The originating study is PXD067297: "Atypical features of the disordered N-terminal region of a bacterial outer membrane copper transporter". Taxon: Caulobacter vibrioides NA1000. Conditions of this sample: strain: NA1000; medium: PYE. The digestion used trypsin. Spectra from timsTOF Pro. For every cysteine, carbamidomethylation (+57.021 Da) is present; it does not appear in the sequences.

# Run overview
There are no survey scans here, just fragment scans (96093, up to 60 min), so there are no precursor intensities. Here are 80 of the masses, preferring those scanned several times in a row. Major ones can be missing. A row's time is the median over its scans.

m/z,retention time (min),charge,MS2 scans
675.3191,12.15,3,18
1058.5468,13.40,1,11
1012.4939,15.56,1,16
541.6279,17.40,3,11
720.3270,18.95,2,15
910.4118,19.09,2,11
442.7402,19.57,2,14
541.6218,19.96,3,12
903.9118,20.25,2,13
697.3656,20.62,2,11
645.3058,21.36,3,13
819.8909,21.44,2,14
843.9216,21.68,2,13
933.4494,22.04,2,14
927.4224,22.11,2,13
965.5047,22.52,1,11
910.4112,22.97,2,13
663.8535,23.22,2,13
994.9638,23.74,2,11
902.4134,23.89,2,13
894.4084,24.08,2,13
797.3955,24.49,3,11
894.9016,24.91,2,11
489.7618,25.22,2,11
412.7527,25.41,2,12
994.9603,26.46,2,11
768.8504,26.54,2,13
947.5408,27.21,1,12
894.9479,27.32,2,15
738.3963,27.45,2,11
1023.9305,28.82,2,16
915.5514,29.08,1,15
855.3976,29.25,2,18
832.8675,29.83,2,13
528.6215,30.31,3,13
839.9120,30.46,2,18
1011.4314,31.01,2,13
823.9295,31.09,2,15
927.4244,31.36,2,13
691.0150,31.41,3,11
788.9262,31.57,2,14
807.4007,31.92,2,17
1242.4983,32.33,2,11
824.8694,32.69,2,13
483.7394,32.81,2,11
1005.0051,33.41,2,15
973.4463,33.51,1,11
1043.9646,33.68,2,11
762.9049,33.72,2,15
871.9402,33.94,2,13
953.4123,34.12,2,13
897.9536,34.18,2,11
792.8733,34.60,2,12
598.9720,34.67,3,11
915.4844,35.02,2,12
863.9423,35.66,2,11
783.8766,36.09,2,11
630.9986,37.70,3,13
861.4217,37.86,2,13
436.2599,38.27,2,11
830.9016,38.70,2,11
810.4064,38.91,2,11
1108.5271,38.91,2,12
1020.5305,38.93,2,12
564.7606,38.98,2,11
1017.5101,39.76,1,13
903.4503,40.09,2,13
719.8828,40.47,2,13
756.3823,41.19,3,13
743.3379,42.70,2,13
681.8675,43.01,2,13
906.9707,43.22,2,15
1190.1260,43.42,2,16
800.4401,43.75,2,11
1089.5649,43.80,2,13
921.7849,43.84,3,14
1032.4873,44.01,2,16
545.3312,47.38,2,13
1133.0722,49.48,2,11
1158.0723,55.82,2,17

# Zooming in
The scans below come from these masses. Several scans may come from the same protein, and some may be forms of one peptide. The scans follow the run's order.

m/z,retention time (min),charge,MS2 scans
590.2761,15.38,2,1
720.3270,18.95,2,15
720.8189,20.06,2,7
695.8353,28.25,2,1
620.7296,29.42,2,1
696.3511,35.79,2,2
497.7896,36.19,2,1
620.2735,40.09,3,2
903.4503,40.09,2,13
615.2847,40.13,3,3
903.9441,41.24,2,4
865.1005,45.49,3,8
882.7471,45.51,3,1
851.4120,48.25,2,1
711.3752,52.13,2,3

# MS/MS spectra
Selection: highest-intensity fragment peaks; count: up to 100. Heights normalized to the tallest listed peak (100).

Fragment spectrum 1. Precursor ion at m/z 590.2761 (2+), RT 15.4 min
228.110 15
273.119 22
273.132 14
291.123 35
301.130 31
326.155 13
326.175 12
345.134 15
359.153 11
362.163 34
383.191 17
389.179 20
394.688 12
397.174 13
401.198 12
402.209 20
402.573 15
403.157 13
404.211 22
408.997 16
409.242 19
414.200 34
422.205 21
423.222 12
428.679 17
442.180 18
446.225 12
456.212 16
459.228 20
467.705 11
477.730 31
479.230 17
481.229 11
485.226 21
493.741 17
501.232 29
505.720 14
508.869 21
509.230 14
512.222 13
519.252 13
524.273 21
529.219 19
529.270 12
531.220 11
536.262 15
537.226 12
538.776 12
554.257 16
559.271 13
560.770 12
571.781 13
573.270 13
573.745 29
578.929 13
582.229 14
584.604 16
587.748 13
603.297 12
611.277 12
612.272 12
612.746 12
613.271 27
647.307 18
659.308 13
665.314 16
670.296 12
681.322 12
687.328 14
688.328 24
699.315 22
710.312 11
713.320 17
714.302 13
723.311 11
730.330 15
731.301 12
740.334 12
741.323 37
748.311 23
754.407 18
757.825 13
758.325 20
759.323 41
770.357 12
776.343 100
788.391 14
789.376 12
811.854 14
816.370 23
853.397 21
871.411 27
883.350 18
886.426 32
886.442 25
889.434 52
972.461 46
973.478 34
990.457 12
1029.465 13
What each peak is:
404.211,y4
647.307,b7
776.343,b8
889.434,b9
990.457,b10
273.119,y3-H2O
730.330,y8-H2O
414.200,b4-H2O
501.232,b5-H2O
758.325,b8-H2O
759.323,b8-NH3
871.411,b9-H2O
972.461,b10-H2O
1029.465,b11-H2O
Assignment: TTTQSAGEITGN
Probability correct: 40%
Protein: SapC surface layer protein (CCNA_00215, A0A0H3C4Q7), if the peptide is right

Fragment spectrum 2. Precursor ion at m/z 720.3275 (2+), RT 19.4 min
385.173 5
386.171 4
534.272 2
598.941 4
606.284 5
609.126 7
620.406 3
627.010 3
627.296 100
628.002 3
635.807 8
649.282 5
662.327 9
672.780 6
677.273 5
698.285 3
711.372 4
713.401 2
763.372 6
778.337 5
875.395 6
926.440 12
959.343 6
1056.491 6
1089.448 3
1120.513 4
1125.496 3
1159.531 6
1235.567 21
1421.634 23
What each peak is:
534.272,y4
662.327,y5
763.372,y6
926.440,y7
627.296,y10(2+)
385.173,b4
677.273,b6
778.337,b7
1235.567,y10-H2O
649.282,a6
Assignment: GEPTEYTQNCIK
Probability correct: 99%
Protein: SapC surface layer protein (CCNA_00215, A0A0H3C4Q7)

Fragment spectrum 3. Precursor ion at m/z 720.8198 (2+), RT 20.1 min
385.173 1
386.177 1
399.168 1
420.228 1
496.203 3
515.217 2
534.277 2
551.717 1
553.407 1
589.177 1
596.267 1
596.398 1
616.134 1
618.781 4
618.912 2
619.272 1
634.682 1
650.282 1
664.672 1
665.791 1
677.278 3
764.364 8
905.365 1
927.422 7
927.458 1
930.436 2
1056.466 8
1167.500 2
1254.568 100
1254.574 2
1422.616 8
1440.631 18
Against scan 2, this peptide measures about 0.98 Da heavier. The peaks in common include that scan's b4, b6 and y4. Shifted by that mass: that scan's y6 to 764.364, y7 to 927.422.
What each peak is:
420.228,y3
534.277,y4
764.364,y6
927.422,y7
1056.466,y8
1254.568,y10
385.173,b4
677.278,b6
618.781,y10-H2O(2+)
619.272,y10-NH3(2+)
496.203,b5-H2O
1440.631,precursor
Assignment: GEPTEYTQ[+0.9840]NCIK
Probability correct: 75%
Other contenders: GEPTEYTQN[+0.9840]CIK [20%]
The peaks do not settle the modification site.
Protein: SapC surface layer protein (CCNA_00215, A0A0H3C4Q7)

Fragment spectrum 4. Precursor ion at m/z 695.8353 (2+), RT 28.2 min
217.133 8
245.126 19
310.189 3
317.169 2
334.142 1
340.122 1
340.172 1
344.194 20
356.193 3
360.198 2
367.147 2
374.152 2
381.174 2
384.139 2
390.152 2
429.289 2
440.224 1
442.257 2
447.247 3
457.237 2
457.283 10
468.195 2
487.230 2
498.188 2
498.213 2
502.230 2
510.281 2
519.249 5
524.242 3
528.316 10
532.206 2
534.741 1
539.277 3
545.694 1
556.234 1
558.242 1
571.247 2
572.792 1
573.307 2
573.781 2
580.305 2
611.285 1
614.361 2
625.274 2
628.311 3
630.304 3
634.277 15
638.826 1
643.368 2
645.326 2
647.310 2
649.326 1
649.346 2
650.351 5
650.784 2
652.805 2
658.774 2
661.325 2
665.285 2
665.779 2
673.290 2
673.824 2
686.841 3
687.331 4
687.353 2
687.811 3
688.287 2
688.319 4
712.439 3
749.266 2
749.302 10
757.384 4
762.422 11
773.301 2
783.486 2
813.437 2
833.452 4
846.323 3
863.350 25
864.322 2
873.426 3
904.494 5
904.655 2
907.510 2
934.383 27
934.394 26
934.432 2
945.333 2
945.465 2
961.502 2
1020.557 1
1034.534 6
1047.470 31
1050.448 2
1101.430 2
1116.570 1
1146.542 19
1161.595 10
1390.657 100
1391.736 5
What each peak is:
519.249,y4
634.277,y5
749.302,y6
863.350,y7
934.383,y8
1047.470,y9
524.242,y9(2+)
1146.542,y10
573.781,y10(2+)
647.310,y11(2+)
245.126,b2
344.194,b3
457.283,b4
528.316,b5
757.384,b7
502.230,y4-NH3
846.323,y7-NH3
217.133,a2
686.841,precursor-H2O(2+)
687.331,precursor-NH3(2+)
1390.657,precursor
Assignment: PFVLANDDTQDR
Probability correct: 99%
Protein: SapC surface layer protein (CCNA_00215, A0A0H3C4Q7)

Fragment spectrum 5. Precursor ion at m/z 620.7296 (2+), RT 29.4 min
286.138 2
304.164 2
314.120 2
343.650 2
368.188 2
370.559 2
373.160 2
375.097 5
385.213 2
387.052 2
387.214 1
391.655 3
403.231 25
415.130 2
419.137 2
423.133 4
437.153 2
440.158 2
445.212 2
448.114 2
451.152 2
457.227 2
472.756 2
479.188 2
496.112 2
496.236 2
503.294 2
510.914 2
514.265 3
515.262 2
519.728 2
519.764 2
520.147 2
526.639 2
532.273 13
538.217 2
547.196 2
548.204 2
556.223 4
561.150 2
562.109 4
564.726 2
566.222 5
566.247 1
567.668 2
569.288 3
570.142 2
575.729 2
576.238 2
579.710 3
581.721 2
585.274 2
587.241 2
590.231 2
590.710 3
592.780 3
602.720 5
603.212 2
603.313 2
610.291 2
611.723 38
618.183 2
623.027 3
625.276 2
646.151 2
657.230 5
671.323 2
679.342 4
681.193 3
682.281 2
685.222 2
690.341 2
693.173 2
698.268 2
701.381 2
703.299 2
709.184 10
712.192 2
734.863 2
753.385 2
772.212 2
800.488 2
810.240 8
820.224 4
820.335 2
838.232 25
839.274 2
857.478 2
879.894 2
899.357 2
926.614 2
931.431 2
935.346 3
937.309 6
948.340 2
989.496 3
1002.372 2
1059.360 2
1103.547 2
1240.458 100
What each peak is:
304.164,y2
403.231,y3
532.273,y4
679.342,y5
547.196,y8(2+)
423.133,b3
709.184,b5
838.232,b6
937.309,b7
385.213,y3-H2O
514.265,y4-H2O
820.224,b6-H2O
681.193,a5
810.240,a6
611.723,precursor-H2O(2+)
1240.458,precursor
Assignment: FCDDFEVER plus an aluminium ion in place of three protons (+23.958 Da), site not determined
Probability correct: 90%
Protein: SapC surface layer protein (CCNA_00215, A0A0H3C4Q7)

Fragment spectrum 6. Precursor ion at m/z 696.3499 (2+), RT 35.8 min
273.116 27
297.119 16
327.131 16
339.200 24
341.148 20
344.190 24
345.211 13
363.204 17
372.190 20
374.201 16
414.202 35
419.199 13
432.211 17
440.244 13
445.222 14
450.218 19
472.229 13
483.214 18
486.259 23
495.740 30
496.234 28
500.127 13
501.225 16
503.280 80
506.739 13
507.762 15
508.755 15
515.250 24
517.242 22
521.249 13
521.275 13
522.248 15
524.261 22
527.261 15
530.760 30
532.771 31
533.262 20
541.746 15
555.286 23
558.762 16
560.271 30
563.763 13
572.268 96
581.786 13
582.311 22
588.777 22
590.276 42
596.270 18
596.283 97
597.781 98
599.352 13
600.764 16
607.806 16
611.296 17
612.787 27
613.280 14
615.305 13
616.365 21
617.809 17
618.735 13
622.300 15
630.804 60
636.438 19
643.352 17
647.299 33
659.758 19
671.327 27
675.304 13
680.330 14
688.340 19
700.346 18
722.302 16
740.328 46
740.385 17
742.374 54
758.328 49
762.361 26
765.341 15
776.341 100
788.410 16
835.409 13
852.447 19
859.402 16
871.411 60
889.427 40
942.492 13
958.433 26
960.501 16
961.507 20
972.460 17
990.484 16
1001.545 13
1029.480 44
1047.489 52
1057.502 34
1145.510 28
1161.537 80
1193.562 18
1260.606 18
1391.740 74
What each peak is:
345.211,y3
503.280,y5
616.365,y6
960.501,y10
432.211,b4
590.276,b6
647.299,b7
776.341,b8
889.427,b9
990.484,b10
1047.489,b11
1161.537,b12
1260.606,b13
486.259,y5-NH3
942.492,y10-H2O
414.202,b4-H2O
501.225,b5-H2O
572.268,b6-H2O
758.328,b8-H2O
871.411,b9-H2O
972.460,b10-H2O
1029.480,b11-H2O
372.190,internal TGNV
961.507,y10 isotope
Assignment: TTTQSAGEITGNVL
Probability correct: 99%
Protein: SapC surface layer protein (CCNA_00215, A0A0H3C4Q7)

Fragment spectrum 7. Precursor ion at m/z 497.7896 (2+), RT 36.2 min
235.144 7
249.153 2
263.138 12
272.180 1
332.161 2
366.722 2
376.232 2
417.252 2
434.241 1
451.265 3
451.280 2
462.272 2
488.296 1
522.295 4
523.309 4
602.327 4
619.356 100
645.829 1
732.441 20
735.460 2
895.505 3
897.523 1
What each peak is:
451.265,y3
522.295,y4
619.356,y5
732.441,y6
366.722,y6(2+)
895.505,y7
263.138,b2
434.241,y3-NH3
602.327,y5-NH3
235.144,a2
332.161,internal PAY
Assignment: VYIPAYIR
Probability correct: 99%
Protein: SapC surface layer protein (CCNA_00215, A0A0H3C4Q7)

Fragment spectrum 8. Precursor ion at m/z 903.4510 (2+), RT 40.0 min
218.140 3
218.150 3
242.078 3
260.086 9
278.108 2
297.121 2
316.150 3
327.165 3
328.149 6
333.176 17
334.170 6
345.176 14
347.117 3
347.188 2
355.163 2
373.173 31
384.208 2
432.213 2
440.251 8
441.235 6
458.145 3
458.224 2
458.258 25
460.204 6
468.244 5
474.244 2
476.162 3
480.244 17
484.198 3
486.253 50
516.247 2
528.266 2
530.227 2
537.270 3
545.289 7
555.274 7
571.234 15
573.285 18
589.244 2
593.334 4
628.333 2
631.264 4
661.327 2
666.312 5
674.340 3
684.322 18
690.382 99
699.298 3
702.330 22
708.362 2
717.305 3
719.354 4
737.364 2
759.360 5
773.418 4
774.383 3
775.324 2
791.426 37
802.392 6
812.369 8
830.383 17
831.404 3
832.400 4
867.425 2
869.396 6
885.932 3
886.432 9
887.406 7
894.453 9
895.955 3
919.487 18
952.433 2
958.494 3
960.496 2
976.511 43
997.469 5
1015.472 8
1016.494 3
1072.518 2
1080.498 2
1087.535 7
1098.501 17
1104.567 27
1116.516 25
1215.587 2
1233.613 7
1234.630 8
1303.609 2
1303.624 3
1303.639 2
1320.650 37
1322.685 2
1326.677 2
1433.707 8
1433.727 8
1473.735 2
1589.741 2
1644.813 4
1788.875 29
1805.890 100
What each peak is:
218.150,y2
333.176,y3
480.244,y4
593.334,y5
690.382,y6
791.426,y7
919.487,y8
976.511,y9
1104.567,y10
1233.613,y11
1320.650,y12
1433.727,y13
260.086,b3
373.173,b4
486.253,b5
573.285,b6
702.330,b7
830.383,b8
887.406,b9
1015.472,b10
1116.516,b11
1326.677,b13
1473.735,b14
316.150,y3-NH3
773.418,y7-H2O
958.494,y9-H2O
1087.535,y10-NH3
1215.587,y11-H2O
1303.609,y12-NH3
708.362,y13-H2O(2+)
1644.813,y15-NH3
242.078,b3-H2O
355.163,b4-H2O
468.244,b5-H2O
555.274,b6-H2O
684.322,b7-H2O
812.369,b8-H2O
869.396,b9-H2O
997.469,b10-H2O
1098.501,b11-H2O
345.176,a4
458.258,a5
545.289,a6
674.340,a7
802.392,a8
894.453,precursor-H2O(2+)
1805.890,precursor
327.165,internal QTP
440.251,internal QTPL
458.224,internal LSEQ
Assignment: GSDLLSEQGQTPLFDAK
Probability correct: 99%
Protein: SapC surface layer protein (CCNA_00215, A0A0H3C4Q7)

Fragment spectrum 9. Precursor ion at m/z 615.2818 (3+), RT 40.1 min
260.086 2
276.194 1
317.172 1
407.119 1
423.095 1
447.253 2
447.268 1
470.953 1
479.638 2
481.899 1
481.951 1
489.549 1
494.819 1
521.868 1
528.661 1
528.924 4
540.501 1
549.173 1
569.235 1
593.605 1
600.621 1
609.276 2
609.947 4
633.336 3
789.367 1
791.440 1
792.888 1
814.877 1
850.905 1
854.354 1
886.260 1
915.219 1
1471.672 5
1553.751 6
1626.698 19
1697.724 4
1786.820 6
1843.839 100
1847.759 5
What each peak is: -
Assignment: no confident match

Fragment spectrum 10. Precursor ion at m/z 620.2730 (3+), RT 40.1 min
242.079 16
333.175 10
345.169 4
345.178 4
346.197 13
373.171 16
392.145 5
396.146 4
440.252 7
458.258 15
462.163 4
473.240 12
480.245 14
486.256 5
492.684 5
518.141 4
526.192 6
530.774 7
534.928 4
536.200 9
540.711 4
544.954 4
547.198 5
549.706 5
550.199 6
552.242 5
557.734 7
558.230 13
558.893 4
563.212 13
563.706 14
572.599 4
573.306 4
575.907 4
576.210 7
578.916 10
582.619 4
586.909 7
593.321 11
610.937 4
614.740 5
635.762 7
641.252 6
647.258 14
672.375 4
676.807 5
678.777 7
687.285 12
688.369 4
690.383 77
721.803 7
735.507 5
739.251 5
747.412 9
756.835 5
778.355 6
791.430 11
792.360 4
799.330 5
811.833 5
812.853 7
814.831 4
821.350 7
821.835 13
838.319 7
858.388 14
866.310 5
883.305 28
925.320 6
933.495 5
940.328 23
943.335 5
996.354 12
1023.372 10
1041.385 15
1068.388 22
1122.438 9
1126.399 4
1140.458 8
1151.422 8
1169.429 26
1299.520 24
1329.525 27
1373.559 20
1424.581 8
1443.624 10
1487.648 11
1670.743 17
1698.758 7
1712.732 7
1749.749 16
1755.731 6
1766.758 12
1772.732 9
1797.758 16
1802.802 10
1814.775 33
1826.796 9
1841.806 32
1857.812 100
Against scan 8, this peptide measures about 52.91 Da heavier. The peaks in common include that scan's b4, b5, y3, y4, y5, y6 and y7. Moved by the same mass: scan 8's b8 to 883.305, b9 to 940.328, b10 to 1068.388, b11 to 1169.429, y12 to 1373.559.
What each peak is:
333.175,y3
480.245,y4
593.321,y5
690.383,y6
791.430,y7
1373.559,y12
687.285,y12(2+)
373.171,b4
486.256,b5
883.305,b8
940.328,b9
1068.388,b10
1169.429,b11
1712.732,b16
672.375,y6-H2O
678.777,y12-NH3(2+)
242.079,b3-H2O
1151.422,b11-H2O
345.178,a4
440.252,internal QTPL
473.240,internal PLFD
Assignment: GSDLLSEQGQTPLFDAK + an iron(III) ion in place of three protons (+52.911 Da) (site open)
Probability correct: 90%
Protein: SapC surface layer protein (CCNA_00215, A0A0H3C4Q7)

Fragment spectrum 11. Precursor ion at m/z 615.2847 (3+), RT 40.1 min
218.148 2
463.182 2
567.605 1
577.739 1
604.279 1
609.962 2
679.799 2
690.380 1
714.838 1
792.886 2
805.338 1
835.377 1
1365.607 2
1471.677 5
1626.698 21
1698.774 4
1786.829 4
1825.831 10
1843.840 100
What each peak is:
218.148,y2
690.380,y6
679.799,y12(2+)
1471.677,y13
792.886,y14(2+)
1786.829,y16
1626.698,b15
1843.840,precursor
Assignment: GSDLLSEQGQTPLFDAK, carrying a calcium ion in place of two protons (+37.947 Da) at an undetermined site
Probability correct: 40%
Protein: SapC surface layer protein (CCNA_00215, A0A0H3C4Q7), if the peptide is right

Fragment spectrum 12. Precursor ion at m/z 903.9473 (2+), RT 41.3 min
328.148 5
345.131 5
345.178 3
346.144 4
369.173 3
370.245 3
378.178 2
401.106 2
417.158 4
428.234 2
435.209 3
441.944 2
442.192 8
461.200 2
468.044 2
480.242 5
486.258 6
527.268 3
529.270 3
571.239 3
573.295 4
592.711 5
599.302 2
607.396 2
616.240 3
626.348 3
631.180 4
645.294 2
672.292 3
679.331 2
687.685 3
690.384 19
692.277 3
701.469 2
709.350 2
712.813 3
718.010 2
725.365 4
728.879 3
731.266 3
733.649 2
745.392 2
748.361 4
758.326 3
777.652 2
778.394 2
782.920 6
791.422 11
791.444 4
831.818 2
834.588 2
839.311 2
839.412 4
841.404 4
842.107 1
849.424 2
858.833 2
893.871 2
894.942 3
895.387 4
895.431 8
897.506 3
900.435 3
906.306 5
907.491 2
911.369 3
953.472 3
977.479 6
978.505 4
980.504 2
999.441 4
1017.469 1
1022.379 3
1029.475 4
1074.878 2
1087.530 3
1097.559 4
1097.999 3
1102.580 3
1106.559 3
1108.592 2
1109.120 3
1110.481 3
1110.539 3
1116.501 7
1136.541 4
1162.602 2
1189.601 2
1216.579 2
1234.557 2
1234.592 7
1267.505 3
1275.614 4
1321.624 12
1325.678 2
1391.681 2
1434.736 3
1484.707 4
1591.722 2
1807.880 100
Against scan 8, the neutral mass is about 0.99 Da heavier. Recurring here: scan 8's b5, b6, y4, y6 and y7. Shifted by that mass: scan 8's y11 to 1234.592, y12 to 1321.624, y13 to 1434.736.
What each peak is:
480.242,y4
690.384,y6
791.422,y7
977.479,y9
1234.592,y11
1321.624,y12
1434.736,y13
486.258,b5
573.295,b6
1087.530,y10-H2O
1216.579,y11-H2O
709.350,y13-NH3(2+)
999.441,b10-NH3
894.942,precursor-H2O(2+)
895.431,precursor-NH3(2+)
328.148,internal Q[+0.9840]TP
Assignment: GSDLLSEQGQ[+0.9840]TPLFDAK
Probability correct: 75%
Protein: SapC surface layer protein (CCNA_00215, A0A0H3C4Q7), if the peptide is right

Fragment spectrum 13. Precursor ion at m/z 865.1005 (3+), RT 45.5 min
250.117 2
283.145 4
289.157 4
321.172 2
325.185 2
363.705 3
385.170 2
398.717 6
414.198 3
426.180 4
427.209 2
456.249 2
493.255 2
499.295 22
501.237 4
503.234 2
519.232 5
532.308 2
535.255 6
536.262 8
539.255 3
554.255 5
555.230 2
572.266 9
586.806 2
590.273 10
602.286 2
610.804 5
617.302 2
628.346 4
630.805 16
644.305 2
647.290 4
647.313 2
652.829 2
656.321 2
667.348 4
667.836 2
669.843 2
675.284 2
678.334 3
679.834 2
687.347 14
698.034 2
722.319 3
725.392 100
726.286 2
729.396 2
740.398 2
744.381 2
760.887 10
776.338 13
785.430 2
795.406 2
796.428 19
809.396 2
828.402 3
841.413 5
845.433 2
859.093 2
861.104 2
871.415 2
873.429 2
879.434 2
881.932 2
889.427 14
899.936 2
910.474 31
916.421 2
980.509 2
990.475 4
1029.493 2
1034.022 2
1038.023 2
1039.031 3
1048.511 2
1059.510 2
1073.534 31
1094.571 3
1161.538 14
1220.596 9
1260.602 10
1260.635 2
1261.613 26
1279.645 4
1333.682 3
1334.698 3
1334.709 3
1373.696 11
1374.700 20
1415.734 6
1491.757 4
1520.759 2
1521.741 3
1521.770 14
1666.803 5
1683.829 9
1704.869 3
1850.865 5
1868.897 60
Compared with scan 6, the neutral mass is about 1201.59 Da heavier. Recurring here: scan 6's b6, b7, b8, b9, b10, b12 and b13. Moved by the same mass: scan 6's y5 to 1704.869 (y15 here).
What each peak is:
289.157,y2
499.295,y4
628.346,y5
725.392,y6
796.428,y7
398.717,y7(2+)
910.474,y8
1073.534,y9
1220.596,y10
610.804,y10(2+)
1333.682,y11
667.348,y11(2+)
1704.869,y15
1038.023,y19(2+)
519.232,b5
590.273,b6
647.290,b7
776.338,b8
889.427,b9
990.475,b10
1161.538,b12
1260.602,b13
1373.696,b14
1520.759,b15
1683.829,b16
1868.897,b18
602.286,y10-NH3(2+)
1415.734,y12-NH3
414.198,b4-H2O
501.237,b5-H2O
572.266,b6-H2O
871.415,b9-H2O
1029.493,b11-H2O
1666.803,b16-NH3
1850.865,b18-H2O
859.093,precursor-H2O(3+)
325.185,internal PLN
Assignment: TTTQSAGEITGNVLFYNAPEPLNR
Probability correct: 99%
Protein: SapC surface layer protein (CCNA_00215, A0A0H3C4Q7)

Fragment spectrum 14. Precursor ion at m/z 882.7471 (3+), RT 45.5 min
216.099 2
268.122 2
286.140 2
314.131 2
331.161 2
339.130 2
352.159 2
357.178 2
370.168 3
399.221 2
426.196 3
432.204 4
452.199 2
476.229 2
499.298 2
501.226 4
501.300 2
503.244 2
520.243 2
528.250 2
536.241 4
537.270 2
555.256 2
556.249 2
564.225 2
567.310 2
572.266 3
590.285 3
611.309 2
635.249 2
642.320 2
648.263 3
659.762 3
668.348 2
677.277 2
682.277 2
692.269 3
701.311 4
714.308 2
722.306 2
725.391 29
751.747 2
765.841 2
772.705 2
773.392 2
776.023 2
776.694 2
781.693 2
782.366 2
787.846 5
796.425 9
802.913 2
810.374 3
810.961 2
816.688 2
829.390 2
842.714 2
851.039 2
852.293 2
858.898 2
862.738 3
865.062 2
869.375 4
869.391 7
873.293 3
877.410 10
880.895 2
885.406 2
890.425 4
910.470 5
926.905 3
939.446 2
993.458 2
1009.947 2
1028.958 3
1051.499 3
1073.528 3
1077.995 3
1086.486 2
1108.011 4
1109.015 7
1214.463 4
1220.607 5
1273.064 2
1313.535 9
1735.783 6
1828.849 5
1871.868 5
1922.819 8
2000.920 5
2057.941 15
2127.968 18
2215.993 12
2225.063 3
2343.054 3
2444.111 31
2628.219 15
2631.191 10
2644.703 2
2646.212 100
Relative to scan 13, this peptide measures about 52.94 Da heavier. Recurring here: that scan's b6, y4, y6, y7, y8, y9 and y10. Moved by the same mass: that scan's b12 to 1214.463, b13 to 1313.535.
What each peak is:
499.298,y4
725.391,y6
796.425,y7
910.470,y8
1073.528,y9
537.270,y9(2+)
1220.607,y10
1028.958,y18(2+)
2127.968,y19
1108.011,y20(2+)
2343.054,y21
781.693,y21(3+)
2444.111,y22
1273.064,y23(2+)
432.204,b4
590.285,b6
1214.463,b12
1313.535,b13
611.309,y5-NH3
286.140,b3-H2O
501.226,b5-H2O
572.266,b6-H2O
2646.212,precursor
216.099,internal SAG
331.161,internal TTQ
Assignment: TTTQSAGEITGNVLFYNAPEPLNR + an iron(III) ion in place of three protons (+52.911 Da) (site open)
Probability correct: 90%
Protein: SapC surface layer protein (CCNA_00215, A0A0H3C4Q7)

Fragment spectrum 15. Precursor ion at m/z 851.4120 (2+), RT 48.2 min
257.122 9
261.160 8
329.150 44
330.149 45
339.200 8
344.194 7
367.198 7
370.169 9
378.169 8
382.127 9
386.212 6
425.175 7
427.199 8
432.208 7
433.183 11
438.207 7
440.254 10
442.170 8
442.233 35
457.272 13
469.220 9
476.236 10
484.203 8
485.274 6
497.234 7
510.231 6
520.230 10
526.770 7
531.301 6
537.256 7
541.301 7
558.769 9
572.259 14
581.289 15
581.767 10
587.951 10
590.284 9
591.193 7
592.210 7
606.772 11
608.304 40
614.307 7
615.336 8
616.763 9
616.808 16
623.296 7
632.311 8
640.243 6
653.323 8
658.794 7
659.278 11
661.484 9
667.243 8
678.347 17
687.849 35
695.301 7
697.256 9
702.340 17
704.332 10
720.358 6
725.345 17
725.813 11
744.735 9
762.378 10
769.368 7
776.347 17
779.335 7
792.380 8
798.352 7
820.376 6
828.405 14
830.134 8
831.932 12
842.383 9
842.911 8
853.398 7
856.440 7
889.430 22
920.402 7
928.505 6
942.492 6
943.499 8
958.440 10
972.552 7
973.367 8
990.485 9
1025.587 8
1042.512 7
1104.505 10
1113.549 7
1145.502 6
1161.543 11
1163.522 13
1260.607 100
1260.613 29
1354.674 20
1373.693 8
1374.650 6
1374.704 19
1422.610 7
Against scan 6, this peptide measures about 310.12 Da heavier. Recurring here: scan 6's b4, b6, b8, b9, b10, b12 and b13.
What each peak is:
329.150,y2
442.233,y3
541.301,y4
432.208,b4
590.284,b6
776.347,b8
889.430,b9
990.485,b10
1161.543,b12
1260.607,b13
1373.693,b14
572.259,b6-H2O
842.911,precursor-NH3(2+)
Assignment: TTTQSAGEITGNVLFY
Probability correct: 90%
Protein: SapC surface layer protein (CCNA_00215, A0A0H3C4Q7)

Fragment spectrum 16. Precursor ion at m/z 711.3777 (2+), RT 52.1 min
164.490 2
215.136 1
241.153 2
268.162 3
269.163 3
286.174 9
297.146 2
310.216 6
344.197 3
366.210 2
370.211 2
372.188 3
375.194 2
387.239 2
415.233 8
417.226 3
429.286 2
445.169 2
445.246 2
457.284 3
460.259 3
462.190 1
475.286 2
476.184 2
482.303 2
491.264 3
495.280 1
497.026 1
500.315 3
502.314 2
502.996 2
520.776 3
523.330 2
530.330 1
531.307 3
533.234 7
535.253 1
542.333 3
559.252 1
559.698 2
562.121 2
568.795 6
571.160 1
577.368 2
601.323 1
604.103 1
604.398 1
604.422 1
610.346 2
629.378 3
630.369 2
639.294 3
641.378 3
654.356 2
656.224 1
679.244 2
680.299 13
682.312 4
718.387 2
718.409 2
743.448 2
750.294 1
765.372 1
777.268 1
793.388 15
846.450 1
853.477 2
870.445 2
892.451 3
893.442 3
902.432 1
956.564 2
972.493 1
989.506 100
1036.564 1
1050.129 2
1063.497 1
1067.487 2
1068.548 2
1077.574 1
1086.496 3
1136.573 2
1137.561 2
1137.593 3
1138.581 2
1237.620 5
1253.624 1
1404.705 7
What each peak is:
462.190,y4
533.234,y5
680.299,y6
793.388,y7
892.451,y8
989.506,y9
1136.573,y10
568.795,y10(2+)
1237.620,y11
286.174,b3
629.378,b6
445.169,y4-NH3
972.493,y9-NH3
268.162,b3-H2O
415.233,b4-H2O
344.197,internal FPV
445.246,internal TFPV
457.284,internal FPVI
Assignment: ALTFPVIFAGDDR
Probability correct: 99%
Protein: SapC surface layer protein (CCNA_00215, A0A0H3C4Q7)

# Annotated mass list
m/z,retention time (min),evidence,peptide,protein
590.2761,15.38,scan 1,TTTQSAGEITGN (only a guess),"SapC surface layer protein (A0A0H3C4Q7), if the peptide is right"
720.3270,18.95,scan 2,GEPTEYTQNCIK,SapC surface layer protein (A0A0H3C4Q7)
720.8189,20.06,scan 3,GEPTEYTQ[+0.9840]NCIK (site uncertain),SapC surface layer protein (A0A0H3C4Q7)
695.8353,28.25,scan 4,PFVLANDDTQDR,SapC surface layer protein (A0A0H3C4Q7)
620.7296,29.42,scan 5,FCDDFEVER with an aluminium ion in place of three protons (+23.958 Da); the site is not settled,SapC surface layer protein (A0A0H3C4Q7)
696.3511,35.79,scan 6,TTTQSAGEITGNVL,SapC surface layer protein (A0A0H3C4Q7)
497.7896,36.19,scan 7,VYIPAYIR,SapC surface layer protein (A0A0H3C4Q7)
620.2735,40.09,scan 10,"GSDLLSEQGQTPLFDAK plus an iron(III) ion in place of three protons (+52.911 Da), site not determined",SapC surface layer protein (A0A0H3C4Q7)
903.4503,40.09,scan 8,GSDLLSEQGQTPLFDAK,SapC surface layer protein (A0A0H3C4Q7)
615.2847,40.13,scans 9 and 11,GSDLLSEQGQTPLFDAK + a calcium ion in place of two protons (+37.947 Da) (site open) (only a guess),"SapC surface layer protein (A0A0H3C4Q7), if the peptide is right"
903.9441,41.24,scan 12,GSDLLSEQGQ[+0.9840]TPLFDAK (uncertain),"SapC surface layer protein (A0A0H3C4Q7), if the peptide is right"
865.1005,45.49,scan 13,TTTQSAGEITGNVLFYNAPEPLNR,SapC surface layer protein (A0A0H3C4Q7)
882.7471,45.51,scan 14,TTTQSAGEITGNVLFYNAPEPLNR + an iron(III) ion in place of three protons (+52.911 Da) (site open),SapC surface layer protein (A0A0H3C4Q7)
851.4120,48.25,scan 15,TTTQSAGEITGNVLFY,SapC surface layer protein (A0A0H3C4Q7)
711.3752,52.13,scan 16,ALTFPVIFAGDDR,SapC surface layer protein (A0A0H3C4Q7)

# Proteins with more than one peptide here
- Scans 2, 3, 4, 5, 6, 7, 8, 10, 13, 14, 15 and 16: 9 peptides of SapC surface layer protein (CCNA_00215, A0A0H3C4Q7). These scans cover residues 2-25, 60-72, 98-105, 108-119 and 127-164 of its 262 residues. Scans 1, 11 and 12 may belong here too.